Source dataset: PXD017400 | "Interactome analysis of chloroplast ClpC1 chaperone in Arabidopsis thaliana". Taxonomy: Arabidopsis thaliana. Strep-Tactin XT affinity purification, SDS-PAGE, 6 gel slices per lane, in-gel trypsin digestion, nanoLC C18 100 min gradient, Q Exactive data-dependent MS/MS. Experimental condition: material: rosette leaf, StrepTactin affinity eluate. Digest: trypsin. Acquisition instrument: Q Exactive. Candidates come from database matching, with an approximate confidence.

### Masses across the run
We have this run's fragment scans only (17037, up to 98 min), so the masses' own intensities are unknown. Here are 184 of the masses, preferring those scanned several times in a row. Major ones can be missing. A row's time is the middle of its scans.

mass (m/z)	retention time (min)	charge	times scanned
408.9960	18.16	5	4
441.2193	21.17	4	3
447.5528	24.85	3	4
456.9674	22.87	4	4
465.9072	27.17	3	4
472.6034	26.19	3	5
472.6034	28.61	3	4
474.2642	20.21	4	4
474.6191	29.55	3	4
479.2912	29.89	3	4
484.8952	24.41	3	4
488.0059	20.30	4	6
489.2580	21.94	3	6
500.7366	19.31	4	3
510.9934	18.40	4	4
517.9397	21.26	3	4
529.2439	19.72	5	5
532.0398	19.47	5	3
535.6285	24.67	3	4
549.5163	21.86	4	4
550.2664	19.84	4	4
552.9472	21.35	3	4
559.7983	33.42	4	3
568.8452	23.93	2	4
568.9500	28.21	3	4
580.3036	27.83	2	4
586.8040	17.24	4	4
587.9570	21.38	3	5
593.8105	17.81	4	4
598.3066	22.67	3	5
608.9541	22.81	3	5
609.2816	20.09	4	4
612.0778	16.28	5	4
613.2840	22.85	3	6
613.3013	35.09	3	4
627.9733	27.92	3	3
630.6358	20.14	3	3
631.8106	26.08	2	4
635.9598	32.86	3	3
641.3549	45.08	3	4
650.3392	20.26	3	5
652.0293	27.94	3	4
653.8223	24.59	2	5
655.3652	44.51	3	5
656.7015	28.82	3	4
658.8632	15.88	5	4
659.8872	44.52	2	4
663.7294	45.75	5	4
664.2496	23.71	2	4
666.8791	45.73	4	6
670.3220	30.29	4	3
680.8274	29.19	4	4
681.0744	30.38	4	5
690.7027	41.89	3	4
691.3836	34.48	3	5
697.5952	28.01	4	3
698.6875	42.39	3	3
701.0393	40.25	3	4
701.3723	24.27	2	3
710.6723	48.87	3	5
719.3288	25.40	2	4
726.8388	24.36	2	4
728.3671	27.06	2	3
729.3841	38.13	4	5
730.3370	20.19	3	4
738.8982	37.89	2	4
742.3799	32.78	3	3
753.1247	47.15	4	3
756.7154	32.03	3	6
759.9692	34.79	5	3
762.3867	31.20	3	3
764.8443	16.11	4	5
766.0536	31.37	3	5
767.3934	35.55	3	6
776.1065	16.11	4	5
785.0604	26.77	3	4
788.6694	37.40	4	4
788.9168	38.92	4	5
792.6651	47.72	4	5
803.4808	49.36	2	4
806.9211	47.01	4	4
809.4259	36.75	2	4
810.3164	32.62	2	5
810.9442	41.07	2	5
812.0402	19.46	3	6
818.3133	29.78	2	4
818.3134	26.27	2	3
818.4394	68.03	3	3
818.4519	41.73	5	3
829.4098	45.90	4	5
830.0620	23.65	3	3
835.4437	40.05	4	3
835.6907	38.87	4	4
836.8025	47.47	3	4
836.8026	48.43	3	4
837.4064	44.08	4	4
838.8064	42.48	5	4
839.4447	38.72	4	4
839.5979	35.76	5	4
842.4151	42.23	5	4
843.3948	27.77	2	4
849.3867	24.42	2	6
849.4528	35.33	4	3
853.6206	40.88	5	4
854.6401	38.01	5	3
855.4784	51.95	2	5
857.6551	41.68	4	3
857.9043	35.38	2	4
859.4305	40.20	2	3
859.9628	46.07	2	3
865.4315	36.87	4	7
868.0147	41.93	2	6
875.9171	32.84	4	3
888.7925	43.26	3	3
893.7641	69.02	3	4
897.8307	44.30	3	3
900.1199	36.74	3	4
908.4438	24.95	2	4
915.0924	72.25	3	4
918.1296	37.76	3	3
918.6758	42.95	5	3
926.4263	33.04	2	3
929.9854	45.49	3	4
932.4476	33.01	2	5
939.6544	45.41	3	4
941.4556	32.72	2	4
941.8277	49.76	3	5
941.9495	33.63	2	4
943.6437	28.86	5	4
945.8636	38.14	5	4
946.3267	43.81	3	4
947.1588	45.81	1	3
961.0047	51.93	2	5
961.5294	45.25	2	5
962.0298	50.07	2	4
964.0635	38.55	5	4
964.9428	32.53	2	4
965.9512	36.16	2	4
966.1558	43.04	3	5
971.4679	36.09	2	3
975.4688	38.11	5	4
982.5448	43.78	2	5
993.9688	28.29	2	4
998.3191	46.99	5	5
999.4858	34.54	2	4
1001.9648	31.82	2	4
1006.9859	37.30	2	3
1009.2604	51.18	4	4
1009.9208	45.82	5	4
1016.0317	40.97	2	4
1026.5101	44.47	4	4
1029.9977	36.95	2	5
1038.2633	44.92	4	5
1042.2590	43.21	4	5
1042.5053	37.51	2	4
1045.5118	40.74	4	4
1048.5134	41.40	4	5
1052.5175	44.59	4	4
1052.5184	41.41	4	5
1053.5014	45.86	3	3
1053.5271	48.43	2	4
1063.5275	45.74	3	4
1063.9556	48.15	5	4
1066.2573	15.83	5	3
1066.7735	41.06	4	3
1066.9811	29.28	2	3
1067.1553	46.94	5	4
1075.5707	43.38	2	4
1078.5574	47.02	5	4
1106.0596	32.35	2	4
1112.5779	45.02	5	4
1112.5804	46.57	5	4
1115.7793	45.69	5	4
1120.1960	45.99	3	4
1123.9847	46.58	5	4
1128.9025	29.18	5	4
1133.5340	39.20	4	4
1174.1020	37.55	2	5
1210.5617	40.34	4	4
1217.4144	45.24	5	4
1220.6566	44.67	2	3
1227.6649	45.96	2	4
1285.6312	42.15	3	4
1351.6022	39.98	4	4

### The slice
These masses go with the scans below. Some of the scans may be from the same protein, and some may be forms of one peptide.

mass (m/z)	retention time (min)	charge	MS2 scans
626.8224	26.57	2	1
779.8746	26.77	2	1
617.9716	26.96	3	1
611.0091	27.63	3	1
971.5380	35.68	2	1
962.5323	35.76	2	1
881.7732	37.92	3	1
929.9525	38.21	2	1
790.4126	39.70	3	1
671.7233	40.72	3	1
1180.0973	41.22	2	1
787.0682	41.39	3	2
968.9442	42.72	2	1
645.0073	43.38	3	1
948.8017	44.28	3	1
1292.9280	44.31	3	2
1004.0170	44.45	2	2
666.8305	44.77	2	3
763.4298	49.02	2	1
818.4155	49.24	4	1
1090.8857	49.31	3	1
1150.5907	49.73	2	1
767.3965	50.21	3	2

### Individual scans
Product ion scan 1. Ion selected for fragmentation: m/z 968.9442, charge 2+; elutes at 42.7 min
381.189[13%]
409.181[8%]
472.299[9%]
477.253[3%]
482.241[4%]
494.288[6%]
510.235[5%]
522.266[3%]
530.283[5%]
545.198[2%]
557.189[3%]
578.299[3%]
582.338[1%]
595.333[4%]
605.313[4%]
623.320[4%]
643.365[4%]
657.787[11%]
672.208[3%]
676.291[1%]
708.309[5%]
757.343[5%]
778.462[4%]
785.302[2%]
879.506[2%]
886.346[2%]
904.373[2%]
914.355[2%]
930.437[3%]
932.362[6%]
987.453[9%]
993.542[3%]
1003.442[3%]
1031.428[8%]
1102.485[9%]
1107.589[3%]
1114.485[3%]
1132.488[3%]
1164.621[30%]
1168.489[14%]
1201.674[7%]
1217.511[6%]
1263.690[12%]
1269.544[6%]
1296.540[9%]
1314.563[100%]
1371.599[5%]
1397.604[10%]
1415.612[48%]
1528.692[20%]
First choice: GFGFITPDDGGDDLFVHQ
Confidence: probable
Marked peaks:
  643.365 y5
  930.437 y8
  987.453 y9
  1102.485 y10
  1217.511 y11
  1314.563 y12
  657.787 y12 2+
  1415.612 y13
  708.309 y13 2+
  1528.692 y14
  409.181 b4
  522.266 b5
  623.320 b6
  1296.540 y12-H2O
  1397.604 y13-H2O
  605.313 b6-H2O
  557.189 int(PDDGGD)

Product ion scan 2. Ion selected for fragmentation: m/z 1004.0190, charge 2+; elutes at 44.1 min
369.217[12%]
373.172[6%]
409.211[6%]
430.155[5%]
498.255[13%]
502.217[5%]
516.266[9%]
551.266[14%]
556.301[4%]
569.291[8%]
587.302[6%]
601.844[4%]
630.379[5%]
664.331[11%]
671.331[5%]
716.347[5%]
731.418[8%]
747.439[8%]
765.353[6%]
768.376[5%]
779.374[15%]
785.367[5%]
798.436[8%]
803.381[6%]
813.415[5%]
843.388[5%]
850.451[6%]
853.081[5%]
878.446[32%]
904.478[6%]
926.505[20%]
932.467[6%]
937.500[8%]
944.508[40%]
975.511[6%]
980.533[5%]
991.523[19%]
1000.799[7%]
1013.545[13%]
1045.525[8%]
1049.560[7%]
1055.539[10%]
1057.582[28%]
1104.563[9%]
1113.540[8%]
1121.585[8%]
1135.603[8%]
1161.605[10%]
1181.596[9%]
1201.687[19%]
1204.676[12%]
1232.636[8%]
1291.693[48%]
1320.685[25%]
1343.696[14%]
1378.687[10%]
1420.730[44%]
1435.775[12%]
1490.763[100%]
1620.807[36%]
First choice: TLTAEAESFLKEGIQEQL
Confidence: confident
Marked peaks:
  944.508 y8
  1057.582 y9
  1204.676 y10
  1291.693 y11
  1420.730 y12
  1620.807 y14
  516.266 b5
  587.302 b6
  716.347 b7
  803.381 b8
  1320.685 b12
  1490.763 b14
  926.505 y8-H2O
  369.217 b4-H2O
  498.255 b5-H2O
  569.291 b6-H2O
  785.367 b8-H2O
  1045.525 b10-H2O
  373.172 int(TAEA)

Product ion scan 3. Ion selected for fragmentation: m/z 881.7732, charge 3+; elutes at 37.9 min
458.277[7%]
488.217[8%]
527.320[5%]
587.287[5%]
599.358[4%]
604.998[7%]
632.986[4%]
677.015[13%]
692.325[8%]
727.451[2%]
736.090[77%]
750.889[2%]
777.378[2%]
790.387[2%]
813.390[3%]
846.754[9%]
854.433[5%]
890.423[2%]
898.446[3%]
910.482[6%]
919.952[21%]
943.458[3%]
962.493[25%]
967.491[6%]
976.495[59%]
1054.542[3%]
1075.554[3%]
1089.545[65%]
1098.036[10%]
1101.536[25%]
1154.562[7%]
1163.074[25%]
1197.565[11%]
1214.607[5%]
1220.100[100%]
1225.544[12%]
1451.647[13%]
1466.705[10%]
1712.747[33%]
First choice: MLAGLLKPDDTEGPDREIPEFNVS
Confidence: probable
Marked peaks:
  692.325 y6
  599.358 b6
  727.451 b7
  777.378 b15 2+
  919.952 b17 2+
  976.495 b18 2+
  1089.545 b20 2+
  1163.074 b21 2+
  1220.100 b22 2+
  967.491 b18-H2O 2+
  1154.562 b21-NH3 2+
  488.217 int(PEFN)

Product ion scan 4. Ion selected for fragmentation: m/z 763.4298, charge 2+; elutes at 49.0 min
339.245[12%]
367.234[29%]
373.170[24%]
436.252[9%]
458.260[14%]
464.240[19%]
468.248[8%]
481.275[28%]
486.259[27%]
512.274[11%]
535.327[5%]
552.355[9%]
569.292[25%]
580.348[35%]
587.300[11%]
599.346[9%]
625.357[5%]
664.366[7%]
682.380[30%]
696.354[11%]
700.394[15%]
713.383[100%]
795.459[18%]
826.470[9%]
First choice: GISDIITIPGLVNVD
Confidence: probable
Marked peaks:
  713.383 y7
  826.470 y8
  373.170 b4
  486.259 b5
  599.346 b6
  700.394 b7
  696.354 y7-NH3
  468.248 b5-H2O
  682.380 b7-H2O
  795.459 b8-H2O
  458.260 a5
  367.234 int(PGLV)
  580.348 int(PGLVNV)

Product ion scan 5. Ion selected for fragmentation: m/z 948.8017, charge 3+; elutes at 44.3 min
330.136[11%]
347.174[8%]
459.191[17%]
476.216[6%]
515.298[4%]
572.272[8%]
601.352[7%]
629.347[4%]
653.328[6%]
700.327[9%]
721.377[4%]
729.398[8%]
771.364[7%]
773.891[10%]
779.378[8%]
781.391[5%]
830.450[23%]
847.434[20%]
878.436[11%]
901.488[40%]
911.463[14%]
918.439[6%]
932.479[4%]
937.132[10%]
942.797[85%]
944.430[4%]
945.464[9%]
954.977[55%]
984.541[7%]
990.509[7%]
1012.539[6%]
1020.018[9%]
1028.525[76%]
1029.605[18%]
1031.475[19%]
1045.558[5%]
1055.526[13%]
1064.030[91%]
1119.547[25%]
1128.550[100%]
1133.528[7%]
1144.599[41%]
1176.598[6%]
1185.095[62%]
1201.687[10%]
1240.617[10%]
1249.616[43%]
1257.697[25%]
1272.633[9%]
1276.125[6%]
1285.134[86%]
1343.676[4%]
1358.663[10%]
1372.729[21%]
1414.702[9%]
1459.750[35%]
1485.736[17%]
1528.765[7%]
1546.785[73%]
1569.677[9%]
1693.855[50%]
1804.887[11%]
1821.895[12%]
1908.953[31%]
First choice: QFAELEAFSQFSSDLDKATQNQLAR
Confidence: confident
Marked peaks:
  601.352 y5
  729.398 y6
  830.450 y7
  901.488 y8
  515.298 y9 2+
  1144.599 y10
  1257.697 y11
  629.347 y11 2+
  1372.729 y12
  1459.750 y13
  1546.785 y14
  773.891 y14 2+
  1693.855 y15
  847.434 y15 2+
  1821.895 y16
  911.463 y16 2+
  1908.953 y17
  954.977 y17 2+
  1028.525 y18 2+
  1064.030 y19 2+
  1128.550 y20 2+
  1185.095 y21 2+
  1249.616 y22 2+
  1285.134 y23 2+
  1358.663 y24 2+
  347.174 b3
  476.216 b4
  1012.539 y9-NH3
  721.377 y13-H2O 2+
  1528.765 y14-H2O
  1804.887 y16-NH3
  1055.526 y19-NH3 2+
  1119.547 y20-H2O 2+
  1176.598 y21-NH3 2+
  1240.617 y22-H2O 2+
  1276.125 y23-H2O 2+
  459.191 b4-NH3
  572.272 b5-NH3
  700.327 b6-H2O
  771.364 b7-H2O
  918.439 b8-H2O
  1133.528 b10-H2O
  1569.677 b14-H2O
  942.797 precursor-H2O 3+

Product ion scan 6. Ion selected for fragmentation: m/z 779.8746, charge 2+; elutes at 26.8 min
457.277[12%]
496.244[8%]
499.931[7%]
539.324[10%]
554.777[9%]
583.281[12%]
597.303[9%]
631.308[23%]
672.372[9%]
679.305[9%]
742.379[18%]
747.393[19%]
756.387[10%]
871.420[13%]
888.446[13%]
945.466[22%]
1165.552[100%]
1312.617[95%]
First choice: NKLTSQSEGYGFVE
Confidence: confident
Marked peaks:
  457.277 b4
  672.372 b6
  888.446 b8
  945.466 b9
  554.777 b10 2+
  1165.552 b11
  583.281 b11 2+
  1312.617 b12
  742.379 b7-NH3
  871.420 b8-NH3

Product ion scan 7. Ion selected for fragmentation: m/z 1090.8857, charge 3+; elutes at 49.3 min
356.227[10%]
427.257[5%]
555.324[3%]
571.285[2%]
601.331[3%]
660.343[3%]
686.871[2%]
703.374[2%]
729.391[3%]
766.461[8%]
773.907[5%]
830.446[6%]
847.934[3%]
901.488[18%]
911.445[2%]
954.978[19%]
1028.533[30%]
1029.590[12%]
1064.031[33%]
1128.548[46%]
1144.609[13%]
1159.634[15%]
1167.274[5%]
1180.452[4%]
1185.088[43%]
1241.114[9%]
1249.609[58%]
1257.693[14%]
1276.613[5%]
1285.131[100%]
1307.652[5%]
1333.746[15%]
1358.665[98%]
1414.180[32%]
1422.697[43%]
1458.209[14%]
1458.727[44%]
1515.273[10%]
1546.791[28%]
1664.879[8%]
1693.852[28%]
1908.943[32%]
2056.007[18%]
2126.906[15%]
Compared with scan 5, this peptide measures about 426.25 Da heavier. Shared peaks include that scan's y17, y17 2+, y19 2+, y20 2+, y21 2+, y22 2+, y23 2+ and y24 2+.
First choice: LELAQFAELEAFSQFSSDLDKATQNQLAR
Confidence: confident
Marked peaks:
  601.331 y5
  729.391 y6
  830.446 y7
  901.488 y8
  1029.590 y9
  1257.693 y11
  686.871 y12 2+
  1546.791 y14
  773.907 y14 2+
  1693.852 y15
  911.445 y16 2+
  1908.943 y17
  954.978 y17 2+
  2056.007 y18
  1064.031 y19 2+
  1128.548 y20 2+
  1185.088 y21 2+
  1249.609 y22 2+
  1285.131 y23 2+
  1358.665 y24 2+
  1422.697 y25 2+
  1458.209 y26 2+
  427.257 b4
  555.324 b5
  1144.609 b10
  1241.114 y22-NH3 2+
  1276.613 y23-NH3 2+
  1414.180 y25-NH3 2+

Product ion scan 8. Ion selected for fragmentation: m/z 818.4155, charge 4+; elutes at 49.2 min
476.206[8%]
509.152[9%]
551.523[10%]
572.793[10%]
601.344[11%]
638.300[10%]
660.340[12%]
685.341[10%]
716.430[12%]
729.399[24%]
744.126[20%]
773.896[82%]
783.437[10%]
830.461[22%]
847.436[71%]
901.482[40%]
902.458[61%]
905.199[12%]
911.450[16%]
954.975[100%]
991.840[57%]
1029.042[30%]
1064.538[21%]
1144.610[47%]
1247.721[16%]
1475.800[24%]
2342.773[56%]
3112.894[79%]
Same neutral mass as scan 7, at another charge and at about the same time. The peaks in common include that scan's b10, y5, y6, y7, y8, y14 2+, y16 2+ and y17 2+.
First choice: LELAQFAELEAFSQFSSDLDKATQNQLAR
Confidence: probable
Marked peaks:
  601.344 y5
  729.399 y6
  830.461 y7
  901.482 y8
  773.896 y14 2+
  847.436 y15 2+
  911.450 y16 2+
  954.975 y17 2+
  902.458 b8
  1144.610 b10

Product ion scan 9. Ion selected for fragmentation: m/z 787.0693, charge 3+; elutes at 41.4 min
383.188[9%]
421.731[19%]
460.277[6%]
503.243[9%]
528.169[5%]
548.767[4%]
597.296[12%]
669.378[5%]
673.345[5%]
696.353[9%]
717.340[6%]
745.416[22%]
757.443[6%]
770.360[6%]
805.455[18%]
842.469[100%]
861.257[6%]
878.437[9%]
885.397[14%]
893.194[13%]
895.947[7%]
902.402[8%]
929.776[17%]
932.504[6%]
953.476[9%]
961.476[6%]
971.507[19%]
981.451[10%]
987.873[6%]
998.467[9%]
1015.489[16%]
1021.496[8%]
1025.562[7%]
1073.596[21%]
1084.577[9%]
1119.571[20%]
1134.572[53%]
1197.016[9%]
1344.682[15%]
First choice: INAWNSDTLPIYEPGLDDVVK
Confidence: probable
Marked peaks:
  460.277 y4
  745.416 y7
  842.469 y8
  421.731 y8 2+
  971.507 y9
  1134.572 y10
  902.402 b8
  1015.489 b9
  998.467 b9-NH3

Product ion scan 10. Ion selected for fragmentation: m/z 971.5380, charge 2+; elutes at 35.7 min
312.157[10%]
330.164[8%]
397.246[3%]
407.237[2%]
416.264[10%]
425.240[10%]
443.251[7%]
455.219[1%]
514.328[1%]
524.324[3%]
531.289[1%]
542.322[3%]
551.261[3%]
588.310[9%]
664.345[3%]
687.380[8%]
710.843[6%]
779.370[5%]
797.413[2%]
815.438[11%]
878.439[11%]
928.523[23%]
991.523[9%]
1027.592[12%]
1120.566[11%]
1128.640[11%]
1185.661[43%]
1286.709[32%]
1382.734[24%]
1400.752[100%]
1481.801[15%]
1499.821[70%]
First choice: EVTIVNTGTVLQVGDGIAR
Confidence: confident
Marked peaks:
  416.264 y4
  531.289 y5
  588.310 y6
  687.380 y7
  815.438 y8
  928.523 y9
  1027.592 y10
  1128.640 y11
  1185.661 y12
  1286.709 y13
  1400.752 y14
  1499.821 y15
  330.164 b3
  443.251 b4
  542.322 b5
  1382.734 y14-H2O
  1481.801 y15-H2O
  312.157 b3-H2O
  425.240 b4-H2O
  797.413 b8-NH3
  514.328 a5

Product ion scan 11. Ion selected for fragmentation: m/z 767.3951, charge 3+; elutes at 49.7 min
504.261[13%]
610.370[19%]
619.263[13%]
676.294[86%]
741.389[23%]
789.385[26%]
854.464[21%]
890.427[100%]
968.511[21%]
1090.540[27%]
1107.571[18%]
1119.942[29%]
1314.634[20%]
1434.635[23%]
First choice: NPTLSDLIGGIETVTLGDEEAR
Confidence: probable
Marked peaks:
  619.263 y5
  676.294 y6
  789.385 y7
  890.427 y8
  1090.540 y10
  741.389 b7
  854.464 b8
  968.511 b10
  1314.634 y12-H2O

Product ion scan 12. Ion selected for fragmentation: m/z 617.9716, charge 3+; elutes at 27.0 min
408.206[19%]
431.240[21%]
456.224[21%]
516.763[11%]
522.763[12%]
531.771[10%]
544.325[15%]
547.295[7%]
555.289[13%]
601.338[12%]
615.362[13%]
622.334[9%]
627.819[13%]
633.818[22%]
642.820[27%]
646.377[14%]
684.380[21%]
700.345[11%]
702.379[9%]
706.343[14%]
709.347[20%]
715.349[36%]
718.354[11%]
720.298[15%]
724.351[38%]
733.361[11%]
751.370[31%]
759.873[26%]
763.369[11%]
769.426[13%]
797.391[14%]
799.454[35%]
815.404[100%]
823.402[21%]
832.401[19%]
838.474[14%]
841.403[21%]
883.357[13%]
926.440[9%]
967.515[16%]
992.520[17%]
First choice: GIYAYGFEKPSAIQQR and an aluminium ion in place of three protons (+23.958 Da), position not fixed by the fragments
Confidence: probable
Marked peaks:
  431.240 y3
  544.325 y4
  615.362 y5
  799.454 y7
  642.820 y11 2+
  724.351 y12 2+
  759.873 y13 2+
  841.403 y14 2+
  684.380 y6-H2O
  531.771 y9-H2O 2+
  633.818 y11-H2O 2+
  715.349 y12-H2O 2+
  751.370 y13-NH3 2+
  832.401 y14-H2O 2+

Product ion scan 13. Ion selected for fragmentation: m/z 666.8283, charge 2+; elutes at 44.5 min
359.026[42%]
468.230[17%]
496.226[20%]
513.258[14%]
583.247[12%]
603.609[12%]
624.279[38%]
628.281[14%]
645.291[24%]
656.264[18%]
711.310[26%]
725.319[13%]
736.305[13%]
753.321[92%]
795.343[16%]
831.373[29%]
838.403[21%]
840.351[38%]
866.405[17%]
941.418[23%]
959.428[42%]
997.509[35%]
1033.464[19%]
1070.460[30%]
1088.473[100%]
First choice: FTSPPDWQEIL
Confidence: confident
Marked peaks:
  997.509 y8
  645.291 b6
  831.373 b7
  959.428 b8
  1088.473 b9
  941.418 b8-H2O
  1070.460 b9-H2O
  496.226 int(PPDW)
  624.279 int(PPDWQ)
  753.321 int(PPDWQE)

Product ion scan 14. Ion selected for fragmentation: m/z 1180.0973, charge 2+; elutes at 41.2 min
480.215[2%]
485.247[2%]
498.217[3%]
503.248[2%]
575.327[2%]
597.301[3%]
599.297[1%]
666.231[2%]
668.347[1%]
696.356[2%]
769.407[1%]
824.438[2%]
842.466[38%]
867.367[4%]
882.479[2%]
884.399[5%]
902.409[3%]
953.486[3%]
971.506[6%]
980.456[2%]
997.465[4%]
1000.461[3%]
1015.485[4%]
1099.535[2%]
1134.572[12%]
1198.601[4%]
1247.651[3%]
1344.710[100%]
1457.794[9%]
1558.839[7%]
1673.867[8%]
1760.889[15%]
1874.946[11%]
The same neutral mass as scan 9, in a different charge state and at about the same time. The peaks in common include that scan's b8, b9, y8, y9 and y10.
First choice: INAWNSDTLPIYEPGLDDVVK
Confidence: confident
Marked peaks:
  842.466 y8
  971.506 y9
  1134.572 y10
  1247.651 y11
  1344.710 y12
  1457.794 y13
  1558.839 y14
  1673.867 y15
  1760.889 y16
  1874.946 y17
  485.247 b4
  599.297 b5
  902.409 b8
  1015.485 b9
  953.486 y9-H2O
  884.399 b8-H2O
  997.465 b9-H2O
  498.217 int(PGLDD)
  503.248 int(PIYE)

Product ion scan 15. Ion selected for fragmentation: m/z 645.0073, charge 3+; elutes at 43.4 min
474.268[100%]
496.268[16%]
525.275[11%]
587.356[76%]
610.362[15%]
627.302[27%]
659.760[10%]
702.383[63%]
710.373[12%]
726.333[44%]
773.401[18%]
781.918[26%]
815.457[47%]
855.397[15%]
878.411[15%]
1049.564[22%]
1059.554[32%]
First choice: DAALNAIQSPLLDIGIER, carrying an aluminium ion in place of three protons (+23.958 Da) at an undetermined site
Confidence: possible
Marked peaks:
  474.268 y4
  587.356 y5
  726.333 y6
  1049.564 y9
  525.275 y9 2+
  781.918 y14 2+
  773.401 y14-NH3 2+

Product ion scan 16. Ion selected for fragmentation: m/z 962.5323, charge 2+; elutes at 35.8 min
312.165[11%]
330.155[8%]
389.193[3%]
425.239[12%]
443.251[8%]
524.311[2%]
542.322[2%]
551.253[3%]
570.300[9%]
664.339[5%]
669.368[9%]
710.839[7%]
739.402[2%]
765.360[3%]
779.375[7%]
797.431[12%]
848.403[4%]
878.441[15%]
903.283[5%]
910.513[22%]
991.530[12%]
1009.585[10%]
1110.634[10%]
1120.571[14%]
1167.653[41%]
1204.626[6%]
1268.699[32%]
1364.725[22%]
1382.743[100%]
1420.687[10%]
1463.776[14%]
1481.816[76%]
Compared with scan 10, the neutral mass is about 18.01 Da lighter. Recurring here: that scan's b4 and b5. Moved by the same mass: that scan's y6 to 570.300, y7 to 669.368, y8 to 797.431, y9 to 910.513, y10 to 1009.585.
First choice: EVTIVNTGTVLQVGD[Dehydrated]GIAR
Confidence: likely
Marked peaks:
  570.300 y6
  669.368 y7
  797.431 y8
  910.513 y9
  1009.585 y10
  1110.634 y11
  1167.653 y12
  1268.699 y13
  1382.743 y14
  1481.816 y15
  443.251 b4
  542.322 b5
  1364.725 y14-H2O
  425.239 b4-H2O
  524.311 b5-H2O
  739.402 b7-H2O

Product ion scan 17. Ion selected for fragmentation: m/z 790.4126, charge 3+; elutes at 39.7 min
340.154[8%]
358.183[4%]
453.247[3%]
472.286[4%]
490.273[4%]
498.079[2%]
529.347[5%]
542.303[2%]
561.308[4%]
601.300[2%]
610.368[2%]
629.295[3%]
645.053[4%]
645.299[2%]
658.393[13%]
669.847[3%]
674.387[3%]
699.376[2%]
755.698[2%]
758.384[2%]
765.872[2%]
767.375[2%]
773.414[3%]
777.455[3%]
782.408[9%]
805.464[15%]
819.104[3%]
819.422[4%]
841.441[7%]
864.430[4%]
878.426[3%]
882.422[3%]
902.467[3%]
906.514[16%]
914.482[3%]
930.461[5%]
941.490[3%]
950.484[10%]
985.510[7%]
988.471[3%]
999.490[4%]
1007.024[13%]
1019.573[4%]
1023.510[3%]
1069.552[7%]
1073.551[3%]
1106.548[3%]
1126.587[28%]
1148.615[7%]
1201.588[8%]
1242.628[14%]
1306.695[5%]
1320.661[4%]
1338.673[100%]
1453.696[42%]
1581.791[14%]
First choice: GGGSVIAFVKDPDGYTFELIQR
Confidence: probable
Marked peaks:
  529.347 y4
  658.393 y5
  805.464 y6
  906.514 y7
  1069.552 y8
  1126.587 y9
  1338.673 y11
  669.847 y11 2+
  1453.696 y12
  1581.791 y13
  914.482 y15 2+
  542.303 b7
  1320.661 y11-H2O
  782.408 y13-H2O 2+
  941.490 y16-NH3 2+
  453.247 b6-H2O

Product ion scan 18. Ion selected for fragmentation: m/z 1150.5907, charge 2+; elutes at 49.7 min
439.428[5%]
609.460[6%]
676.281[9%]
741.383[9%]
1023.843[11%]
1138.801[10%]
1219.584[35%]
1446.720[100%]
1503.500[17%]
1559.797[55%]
First choice: NPTLSDLIGGIETVTLGDEEAR
Confidence: possible
Marked peaks:
  676.281 y6
  1219.584 y11
  1446.720 y14
  1559.797 y15
  741.383 b7

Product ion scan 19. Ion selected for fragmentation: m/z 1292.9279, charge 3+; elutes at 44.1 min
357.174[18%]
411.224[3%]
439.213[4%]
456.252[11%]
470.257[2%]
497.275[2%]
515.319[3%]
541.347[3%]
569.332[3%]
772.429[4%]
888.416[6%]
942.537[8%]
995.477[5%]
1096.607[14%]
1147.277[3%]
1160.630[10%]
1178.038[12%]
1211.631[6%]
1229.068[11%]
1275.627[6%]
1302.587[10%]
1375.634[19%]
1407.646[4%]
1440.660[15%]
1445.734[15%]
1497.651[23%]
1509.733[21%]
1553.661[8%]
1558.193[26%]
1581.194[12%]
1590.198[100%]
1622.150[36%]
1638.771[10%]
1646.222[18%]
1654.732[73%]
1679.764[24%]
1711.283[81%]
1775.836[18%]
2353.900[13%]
First choice: LNEVLEGQDEFFTSYDDVHESFDAM[Oxidation]GLQENLLR
Confidence: probable
Marked peaks:
  772.429 y6
  942.537 y8
  1160.630 y10
  1275.627 y11
  1509.733 y13
  1638.771 y14
  1775.836 y15
  888.416 y15 2+
  995.477 y17 2+
  1178.038 y20 2+
  1375.634 y23 2+
  1497.651 y25 2+
  1590.198 y27 2+
  1654.732 y28 2+
  1711.283 y29 2+
  357.174 b3
  456.252 b4
  569.332 b5
  1096.607 y10-CH4SO
  1211.631 y11-CH4SO
  1445.734 y13-CH4SO
  1558.193 y27-CH4SO 2+
  1581.194 y27-H2O 2+
  1646.222 y28-NH3 2+
  439.213 b4-NH3

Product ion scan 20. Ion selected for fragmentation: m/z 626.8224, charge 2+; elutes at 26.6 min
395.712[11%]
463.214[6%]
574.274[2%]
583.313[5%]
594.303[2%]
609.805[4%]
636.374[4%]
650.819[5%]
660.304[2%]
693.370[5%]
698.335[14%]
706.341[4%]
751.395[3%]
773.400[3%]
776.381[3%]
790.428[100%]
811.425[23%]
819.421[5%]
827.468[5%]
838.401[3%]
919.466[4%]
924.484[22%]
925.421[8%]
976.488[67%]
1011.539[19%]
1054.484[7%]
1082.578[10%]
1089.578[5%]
First choice: YLGEPGGQYLR
Confidence: confident
Marked peaks:
  693.370 y6
  790.428 y7
  395.712 y7 2+
  919.466 y8
  976.488 y9
  1089.578 y10
  463.214 b4
  773.400 y7-NH3

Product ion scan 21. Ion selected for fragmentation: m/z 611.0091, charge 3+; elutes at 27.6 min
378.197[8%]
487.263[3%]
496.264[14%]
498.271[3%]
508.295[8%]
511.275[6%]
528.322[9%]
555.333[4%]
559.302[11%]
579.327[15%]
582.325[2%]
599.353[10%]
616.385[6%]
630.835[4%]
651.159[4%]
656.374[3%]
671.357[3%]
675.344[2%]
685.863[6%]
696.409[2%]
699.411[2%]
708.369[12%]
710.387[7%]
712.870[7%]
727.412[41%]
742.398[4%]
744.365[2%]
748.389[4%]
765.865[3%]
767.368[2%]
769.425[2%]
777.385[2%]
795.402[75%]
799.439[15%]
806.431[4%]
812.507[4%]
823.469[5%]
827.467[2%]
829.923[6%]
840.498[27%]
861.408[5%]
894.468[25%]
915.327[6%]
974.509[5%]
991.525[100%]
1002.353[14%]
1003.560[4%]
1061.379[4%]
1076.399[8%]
First choice: ATGK[Carbamidomethyl]IAQIPVSEAYLGR
Confidence: possible
Close rivals: [Carbamidomethyl]-ATGKIAQIPVSEAYLGR (unlikely)
The site of the modification is ambiguous.
Marked peaks under the best match:
  579.327 y5
  708.369 y6
  795.402 y7
  894.468 y8
  991.525 y9
  496.264 y9 2+
  599.353 b6
  727.412 b7
  840.498 b8
  777.385 y7-H2O
  487.263 y9-H2O 2+
  582.325 b6-NH3
  710.387 b7-NH3
  823.469 b8-NH3
  812.507 a8

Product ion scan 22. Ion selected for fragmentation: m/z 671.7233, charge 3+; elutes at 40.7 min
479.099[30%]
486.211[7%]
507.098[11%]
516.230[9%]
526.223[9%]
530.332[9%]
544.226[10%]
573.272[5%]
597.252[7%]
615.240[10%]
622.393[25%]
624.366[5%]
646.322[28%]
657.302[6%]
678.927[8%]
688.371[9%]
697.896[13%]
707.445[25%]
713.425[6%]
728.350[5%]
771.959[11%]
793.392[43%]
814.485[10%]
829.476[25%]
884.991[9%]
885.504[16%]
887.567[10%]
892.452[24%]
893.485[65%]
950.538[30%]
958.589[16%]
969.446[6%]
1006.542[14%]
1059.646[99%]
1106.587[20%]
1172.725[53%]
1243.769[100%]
First choice: ILEDEGIAITADKIATLVK
Confidence: confident
Marked peaks:
  887.567 y8
  958.589 y9
  1059.646 y10
  530.332 y10 2+
  1172.725 y11
  1243.769 y12
  622.393 y12 2+
  678.927 y13 2+
  707.445 y14 2+
  771.959 y15 2+
  829.476 y16 2+
  950.538 y18 2+
  657.302 b6
  884.991 y17-H2O 2+

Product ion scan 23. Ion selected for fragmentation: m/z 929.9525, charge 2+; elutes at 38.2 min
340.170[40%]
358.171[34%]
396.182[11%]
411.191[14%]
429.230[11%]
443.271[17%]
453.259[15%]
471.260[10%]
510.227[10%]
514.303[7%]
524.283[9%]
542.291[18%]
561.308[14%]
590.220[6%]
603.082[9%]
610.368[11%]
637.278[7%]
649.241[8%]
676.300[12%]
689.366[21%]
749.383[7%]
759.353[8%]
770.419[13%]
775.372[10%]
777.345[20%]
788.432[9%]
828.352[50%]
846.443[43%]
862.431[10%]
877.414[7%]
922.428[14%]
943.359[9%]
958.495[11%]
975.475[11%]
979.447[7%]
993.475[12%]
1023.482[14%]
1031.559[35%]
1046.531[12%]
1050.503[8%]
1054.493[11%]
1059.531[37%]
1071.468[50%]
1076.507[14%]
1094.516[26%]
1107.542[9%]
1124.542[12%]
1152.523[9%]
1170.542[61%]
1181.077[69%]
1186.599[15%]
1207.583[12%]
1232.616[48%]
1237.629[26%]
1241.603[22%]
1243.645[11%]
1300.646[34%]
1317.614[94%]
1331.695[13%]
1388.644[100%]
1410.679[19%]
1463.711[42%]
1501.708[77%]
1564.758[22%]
Relative to scan 17, this peptide measures about 510.33 Da lighter. Shared peaks include scan 17's b7. Shifted by that mass: that scan's y7 to 396.182 (y3 here), y11 to 828.352 (y7 here), y12 to 943.359 (y8 here), y13 to 1071.468 (y9 here).
First choice: GGGSVIAFVKDPDGYTFE
Confidence: confident
Marked peaks:
  396.182 y3
  828.352 y7
  943.359 y8
  1071.468 y9
  1170.542 y10
  1317.614 y11
  1388.644 y12
  1501.708 y13
  358.171 b5
  471.260 b6
  542.291 b7
  689.366 b8
  788.432 b9
  1031.559 b11
  1243.645 b13
  1300.646 b14
  1463.711 b15
  1564.758 b16
  1152.523 y10-H2O
  524.283 b7-H2O
  770.419 b9-H2O
  514.303 a7

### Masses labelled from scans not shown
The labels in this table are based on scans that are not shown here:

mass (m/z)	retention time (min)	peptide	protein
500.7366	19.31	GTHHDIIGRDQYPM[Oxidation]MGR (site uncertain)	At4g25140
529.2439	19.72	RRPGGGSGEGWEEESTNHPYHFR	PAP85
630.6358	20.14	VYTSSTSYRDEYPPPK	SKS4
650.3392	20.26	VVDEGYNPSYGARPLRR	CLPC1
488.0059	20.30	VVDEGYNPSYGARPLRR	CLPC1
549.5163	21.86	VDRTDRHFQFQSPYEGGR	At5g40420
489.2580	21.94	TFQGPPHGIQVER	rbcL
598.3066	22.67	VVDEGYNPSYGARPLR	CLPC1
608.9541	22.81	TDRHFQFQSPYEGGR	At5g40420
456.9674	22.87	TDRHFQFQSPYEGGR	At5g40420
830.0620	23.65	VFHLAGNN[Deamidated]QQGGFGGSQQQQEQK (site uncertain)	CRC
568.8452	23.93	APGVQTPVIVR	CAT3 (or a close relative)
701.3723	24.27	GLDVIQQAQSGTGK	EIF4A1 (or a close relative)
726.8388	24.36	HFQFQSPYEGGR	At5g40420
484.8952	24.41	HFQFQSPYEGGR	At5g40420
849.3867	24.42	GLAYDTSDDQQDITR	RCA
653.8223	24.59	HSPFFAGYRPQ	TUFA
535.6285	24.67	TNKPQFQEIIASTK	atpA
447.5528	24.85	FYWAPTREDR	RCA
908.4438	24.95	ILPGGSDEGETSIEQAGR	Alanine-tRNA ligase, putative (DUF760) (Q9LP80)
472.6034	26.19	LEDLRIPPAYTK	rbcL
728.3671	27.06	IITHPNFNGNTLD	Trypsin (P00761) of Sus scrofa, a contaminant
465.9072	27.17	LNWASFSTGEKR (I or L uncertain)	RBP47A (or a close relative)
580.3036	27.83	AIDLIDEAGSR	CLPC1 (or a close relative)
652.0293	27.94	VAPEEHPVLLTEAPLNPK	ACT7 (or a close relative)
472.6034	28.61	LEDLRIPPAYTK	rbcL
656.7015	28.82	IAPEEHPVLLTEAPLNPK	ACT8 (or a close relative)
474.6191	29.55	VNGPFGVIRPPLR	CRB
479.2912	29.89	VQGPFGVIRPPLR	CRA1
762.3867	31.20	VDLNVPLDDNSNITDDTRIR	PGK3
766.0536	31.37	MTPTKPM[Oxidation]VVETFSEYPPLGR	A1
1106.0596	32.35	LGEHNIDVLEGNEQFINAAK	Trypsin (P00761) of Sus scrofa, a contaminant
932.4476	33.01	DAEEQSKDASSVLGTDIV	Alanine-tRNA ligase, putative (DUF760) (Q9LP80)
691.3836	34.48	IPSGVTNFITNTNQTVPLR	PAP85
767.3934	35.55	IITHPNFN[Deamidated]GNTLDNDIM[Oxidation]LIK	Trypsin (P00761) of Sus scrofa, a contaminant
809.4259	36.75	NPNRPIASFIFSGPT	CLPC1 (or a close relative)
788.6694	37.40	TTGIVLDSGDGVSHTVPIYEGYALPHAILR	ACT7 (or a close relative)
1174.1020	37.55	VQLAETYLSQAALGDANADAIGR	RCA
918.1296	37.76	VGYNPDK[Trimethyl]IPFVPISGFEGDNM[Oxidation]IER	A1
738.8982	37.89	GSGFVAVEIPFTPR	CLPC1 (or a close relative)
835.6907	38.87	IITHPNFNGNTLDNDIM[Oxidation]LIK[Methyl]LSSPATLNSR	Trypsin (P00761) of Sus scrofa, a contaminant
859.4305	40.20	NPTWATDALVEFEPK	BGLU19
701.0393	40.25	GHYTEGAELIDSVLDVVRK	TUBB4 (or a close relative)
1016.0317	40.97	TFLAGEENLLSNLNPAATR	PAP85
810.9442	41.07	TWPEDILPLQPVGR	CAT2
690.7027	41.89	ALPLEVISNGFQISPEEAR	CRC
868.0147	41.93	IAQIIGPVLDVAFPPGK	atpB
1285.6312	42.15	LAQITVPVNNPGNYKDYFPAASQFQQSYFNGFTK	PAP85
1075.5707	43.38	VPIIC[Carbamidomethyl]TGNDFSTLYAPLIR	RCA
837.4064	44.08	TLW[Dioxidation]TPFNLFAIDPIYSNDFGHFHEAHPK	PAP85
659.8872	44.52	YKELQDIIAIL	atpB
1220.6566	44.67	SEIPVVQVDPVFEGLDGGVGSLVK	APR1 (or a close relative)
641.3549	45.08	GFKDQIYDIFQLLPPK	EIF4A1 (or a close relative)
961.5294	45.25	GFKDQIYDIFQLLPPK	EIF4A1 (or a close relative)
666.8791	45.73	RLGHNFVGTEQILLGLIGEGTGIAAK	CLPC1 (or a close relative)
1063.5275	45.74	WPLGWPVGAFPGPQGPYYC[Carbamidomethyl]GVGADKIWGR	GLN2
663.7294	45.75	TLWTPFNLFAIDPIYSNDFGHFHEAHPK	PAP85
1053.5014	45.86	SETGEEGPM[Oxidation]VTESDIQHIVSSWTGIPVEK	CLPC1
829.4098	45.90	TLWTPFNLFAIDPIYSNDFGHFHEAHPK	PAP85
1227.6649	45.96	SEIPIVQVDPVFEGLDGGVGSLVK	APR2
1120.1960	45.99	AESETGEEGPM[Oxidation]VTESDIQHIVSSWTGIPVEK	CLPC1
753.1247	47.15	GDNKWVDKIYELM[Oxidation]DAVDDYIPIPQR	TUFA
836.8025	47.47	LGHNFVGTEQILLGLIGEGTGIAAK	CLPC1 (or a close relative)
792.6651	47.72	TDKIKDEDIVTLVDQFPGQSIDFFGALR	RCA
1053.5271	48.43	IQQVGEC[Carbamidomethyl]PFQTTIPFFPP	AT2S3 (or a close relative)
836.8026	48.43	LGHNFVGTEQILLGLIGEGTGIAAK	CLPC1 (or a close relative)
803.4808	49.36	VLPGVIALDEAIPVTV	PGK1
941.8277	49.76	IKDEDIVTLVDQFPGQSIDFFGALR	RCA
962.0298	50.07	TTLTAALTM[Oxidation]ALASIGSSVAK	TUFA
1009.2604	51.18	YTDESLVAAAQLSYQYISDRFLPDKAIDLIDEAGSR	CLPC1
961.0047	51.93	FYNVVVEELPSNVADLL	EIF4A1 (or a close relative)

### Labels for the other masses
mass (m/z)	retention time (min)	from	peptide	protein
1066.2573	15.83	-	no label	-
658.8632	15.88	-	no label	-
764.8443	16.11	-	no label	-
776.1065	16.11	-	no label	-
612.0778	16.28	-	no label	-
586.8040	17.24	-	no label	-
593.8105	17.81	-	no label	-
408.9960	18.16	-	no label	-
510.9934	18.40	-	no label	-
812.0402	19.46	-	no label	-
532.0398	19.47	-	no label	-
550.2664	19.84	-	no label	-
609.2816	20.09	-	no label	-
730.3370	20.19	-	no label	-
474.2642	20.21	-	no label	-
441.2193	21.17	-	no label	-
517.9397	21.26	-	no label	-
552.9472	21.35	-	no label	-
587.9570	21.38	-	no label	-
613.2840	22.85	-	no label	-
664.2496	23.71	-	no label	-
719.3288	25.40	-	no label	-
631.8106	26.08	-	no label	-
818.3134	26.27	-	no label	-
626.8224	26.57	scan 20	YLGEPGGQYLR	hypothetical protein (A0A7G2DZT1)
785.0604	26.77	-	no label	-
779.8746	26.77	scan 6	NKLTSQSEGYGFVE	RBP47B
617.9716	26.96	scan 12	GIYAYGFEKPSAIQQR, carrying an aluminium ion in place of three protons (+23.958 Da) at an undetermined site	EIF4A1 (or a close relative)
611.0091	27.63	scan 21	ATGK[Carbamidomethyl]IAQIPVSEAYLGR (only a guess)	atpA, if the peptide is right
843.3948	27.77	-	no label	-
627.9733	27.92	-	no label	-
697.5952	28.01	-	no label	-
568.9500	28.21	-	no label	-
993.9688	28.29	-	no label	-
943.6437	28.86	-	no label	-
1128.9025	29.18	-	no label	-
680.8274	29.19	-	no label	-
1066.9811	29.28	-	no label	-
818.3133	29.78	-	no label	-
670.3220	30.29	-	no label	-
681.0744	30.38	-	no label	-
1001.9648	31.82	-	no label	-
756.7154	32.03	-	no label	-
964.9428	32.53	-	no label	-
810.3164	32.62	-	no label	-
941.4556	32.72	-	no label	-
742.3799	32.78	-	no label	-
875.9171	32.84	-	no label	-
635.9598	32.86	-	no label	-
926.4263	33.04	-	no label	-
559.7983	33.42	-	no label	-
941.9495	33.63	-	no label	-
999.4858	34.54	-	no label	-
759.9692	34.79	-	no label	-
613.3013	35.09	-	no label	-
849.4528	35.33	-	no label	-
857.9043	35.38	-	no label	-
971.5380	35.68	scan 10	EVTIVNTGTVLQVGDGIAR	atpA
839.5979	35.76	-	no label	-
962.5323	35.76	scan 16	EVTIVNTGTVLQVGD[Dehydrated]GIAR (uncertain)	atpA, if the peptide is right
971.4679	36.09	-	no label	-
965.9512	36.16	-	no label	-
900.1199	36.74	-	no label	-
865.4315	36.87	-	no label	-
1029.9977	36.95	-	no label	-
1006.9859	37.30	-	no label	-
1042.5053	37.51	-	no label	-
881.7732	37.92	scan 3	MLAGLLKPDDTEGPDREIPEFNVS	ABCE2
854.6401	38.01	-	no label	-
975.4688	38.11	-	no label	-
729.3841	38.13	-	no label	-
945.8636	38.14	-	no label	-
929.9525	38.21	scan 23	GGGSVIAFVKDPDGYTFE	GLX1
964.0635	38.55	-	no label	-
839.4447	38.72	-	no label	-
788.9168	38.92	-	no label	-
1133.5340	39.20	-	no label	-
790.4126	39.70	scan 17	GGGSVIAFVKDPDGYTFELIQR	GLX1
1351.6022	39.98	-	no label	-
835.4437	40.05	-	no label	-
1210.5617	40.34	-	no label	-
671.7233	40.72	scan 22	ILEDEGIAITADKIATLVK	Pyruvate dehydrogenase E1 component subunit alpha (A0A7G2DRX4) (or a close relative)
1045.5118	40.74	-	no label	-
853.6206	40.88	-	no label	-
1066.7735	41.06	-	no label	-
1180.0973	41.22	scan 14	INAWNSDTLPIYEPGLDDVVK	UGD2
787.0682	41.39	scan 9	INAWNSDTLPIYEPGLDDVVK	UGD2
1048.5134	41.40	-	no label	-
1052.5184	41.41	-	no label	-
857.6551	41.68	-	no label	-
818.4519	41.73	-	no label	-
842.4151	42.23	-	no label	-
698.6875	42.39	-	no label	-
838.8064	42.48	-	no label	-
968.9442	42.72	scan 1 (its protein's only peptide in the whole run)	GFGFITPDDGGDDLFVHQ	CSP2 (rests on one peptide)
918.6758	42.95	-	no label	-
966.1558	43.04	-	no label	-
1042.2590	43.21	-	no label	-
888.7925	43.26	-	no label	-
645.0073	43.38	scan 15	DAALNAIQSPLLDIGIER + an aluminium ion in place of three protons (+23.958 Da) (site open) (only a guess)	FTSZ2-1 (or a close relative), if the peptide is right
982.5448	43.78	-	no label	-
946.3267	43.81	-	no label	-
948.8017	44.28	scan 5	QFAELEAFSQFSSDLDKATQNQLAR	atpA
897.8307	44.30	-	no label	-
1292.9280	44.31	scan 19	LNEVLEGQDEFFTSYDDVHESFDAM[Oxidation]GLQENLLR	EIF4A1
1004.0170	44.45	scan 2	TLTAEAESFLKEGIQEQL	atpA
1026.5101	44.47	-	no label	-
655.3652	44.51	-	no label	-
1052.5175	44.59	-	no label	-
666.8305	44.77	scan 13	FTSPPDWQEIL	ABCE2
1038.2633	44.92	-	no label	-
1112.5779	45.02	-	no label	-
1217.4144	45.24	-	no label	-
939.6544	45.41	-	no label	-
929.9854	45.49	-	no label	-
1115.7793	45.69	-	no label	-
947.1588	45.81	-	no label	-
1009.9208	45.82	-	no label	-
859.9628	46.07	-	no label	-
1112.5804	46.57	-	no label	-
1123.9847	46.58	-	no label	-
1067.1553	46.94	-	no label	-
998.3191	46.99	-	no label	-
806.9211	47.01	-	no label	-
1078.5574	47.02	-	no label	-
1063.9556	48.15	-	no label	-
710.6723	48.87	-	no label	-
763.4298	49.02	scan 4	GISDIITIPGLVNVD	FTSZ2-1 (or a close relative)
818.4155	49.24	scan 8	LELAQFAELEAFSQFSSDLDKATQNQLAR	atpA
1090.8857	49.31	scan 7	LELAQFAELEAFSQFSSDLDKATQNQLAR	atpA
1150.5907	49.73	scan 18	NPTLSDLIGGIETVTLGDEEAR (uncertain)	hypothetical protein (A0A7G2DZT1), if the peptide is right
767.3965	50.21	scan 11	NPTLSDLIGGIETVTLGDEEAR	hypothetical protein (A0A7G2DZT1)
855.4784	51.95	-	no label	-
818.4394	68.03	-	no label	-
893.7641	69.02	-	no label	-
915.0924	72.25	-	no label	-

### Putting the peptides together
- Scans 2, 5, 7, 8 and 10: 4 peptides of ATP synthase subunit alpha, chloroplastic (atpA, P56757). These scans cover residues 23-41, 385-413 and 481-498 of its 507 residues. Scans 16 and 21 may belong here too.
- Scans 3 and 13: 2 peptides of ABC transporter E family member 2 (ABCE2, Q8LPJ4). These scans cover residues 134-144 and 393-416 of its 605 residues.
- Scans 11 and 20: 2 peptides of hypothetical protein (AT9943_LOCUS2806, A0A7G2DZT1). These scans cover residues 300-310 and 500-521 of its 594 residues. Scan 18 may belong here too.
- Scans 12 and 19: 2 peptides of Eukaryotic initiation factor 4A-1 (EIF4A1, P41376). These scans cover residues 20-68 of its 412 residues. 1 of the peptides could also come from a close relative.
- Scans 17 and 23: 2 peptides of Lactoylglutathione lyase GLX1 (GLX1, O65398). These scans cover residues 120-141 of its 283 residues.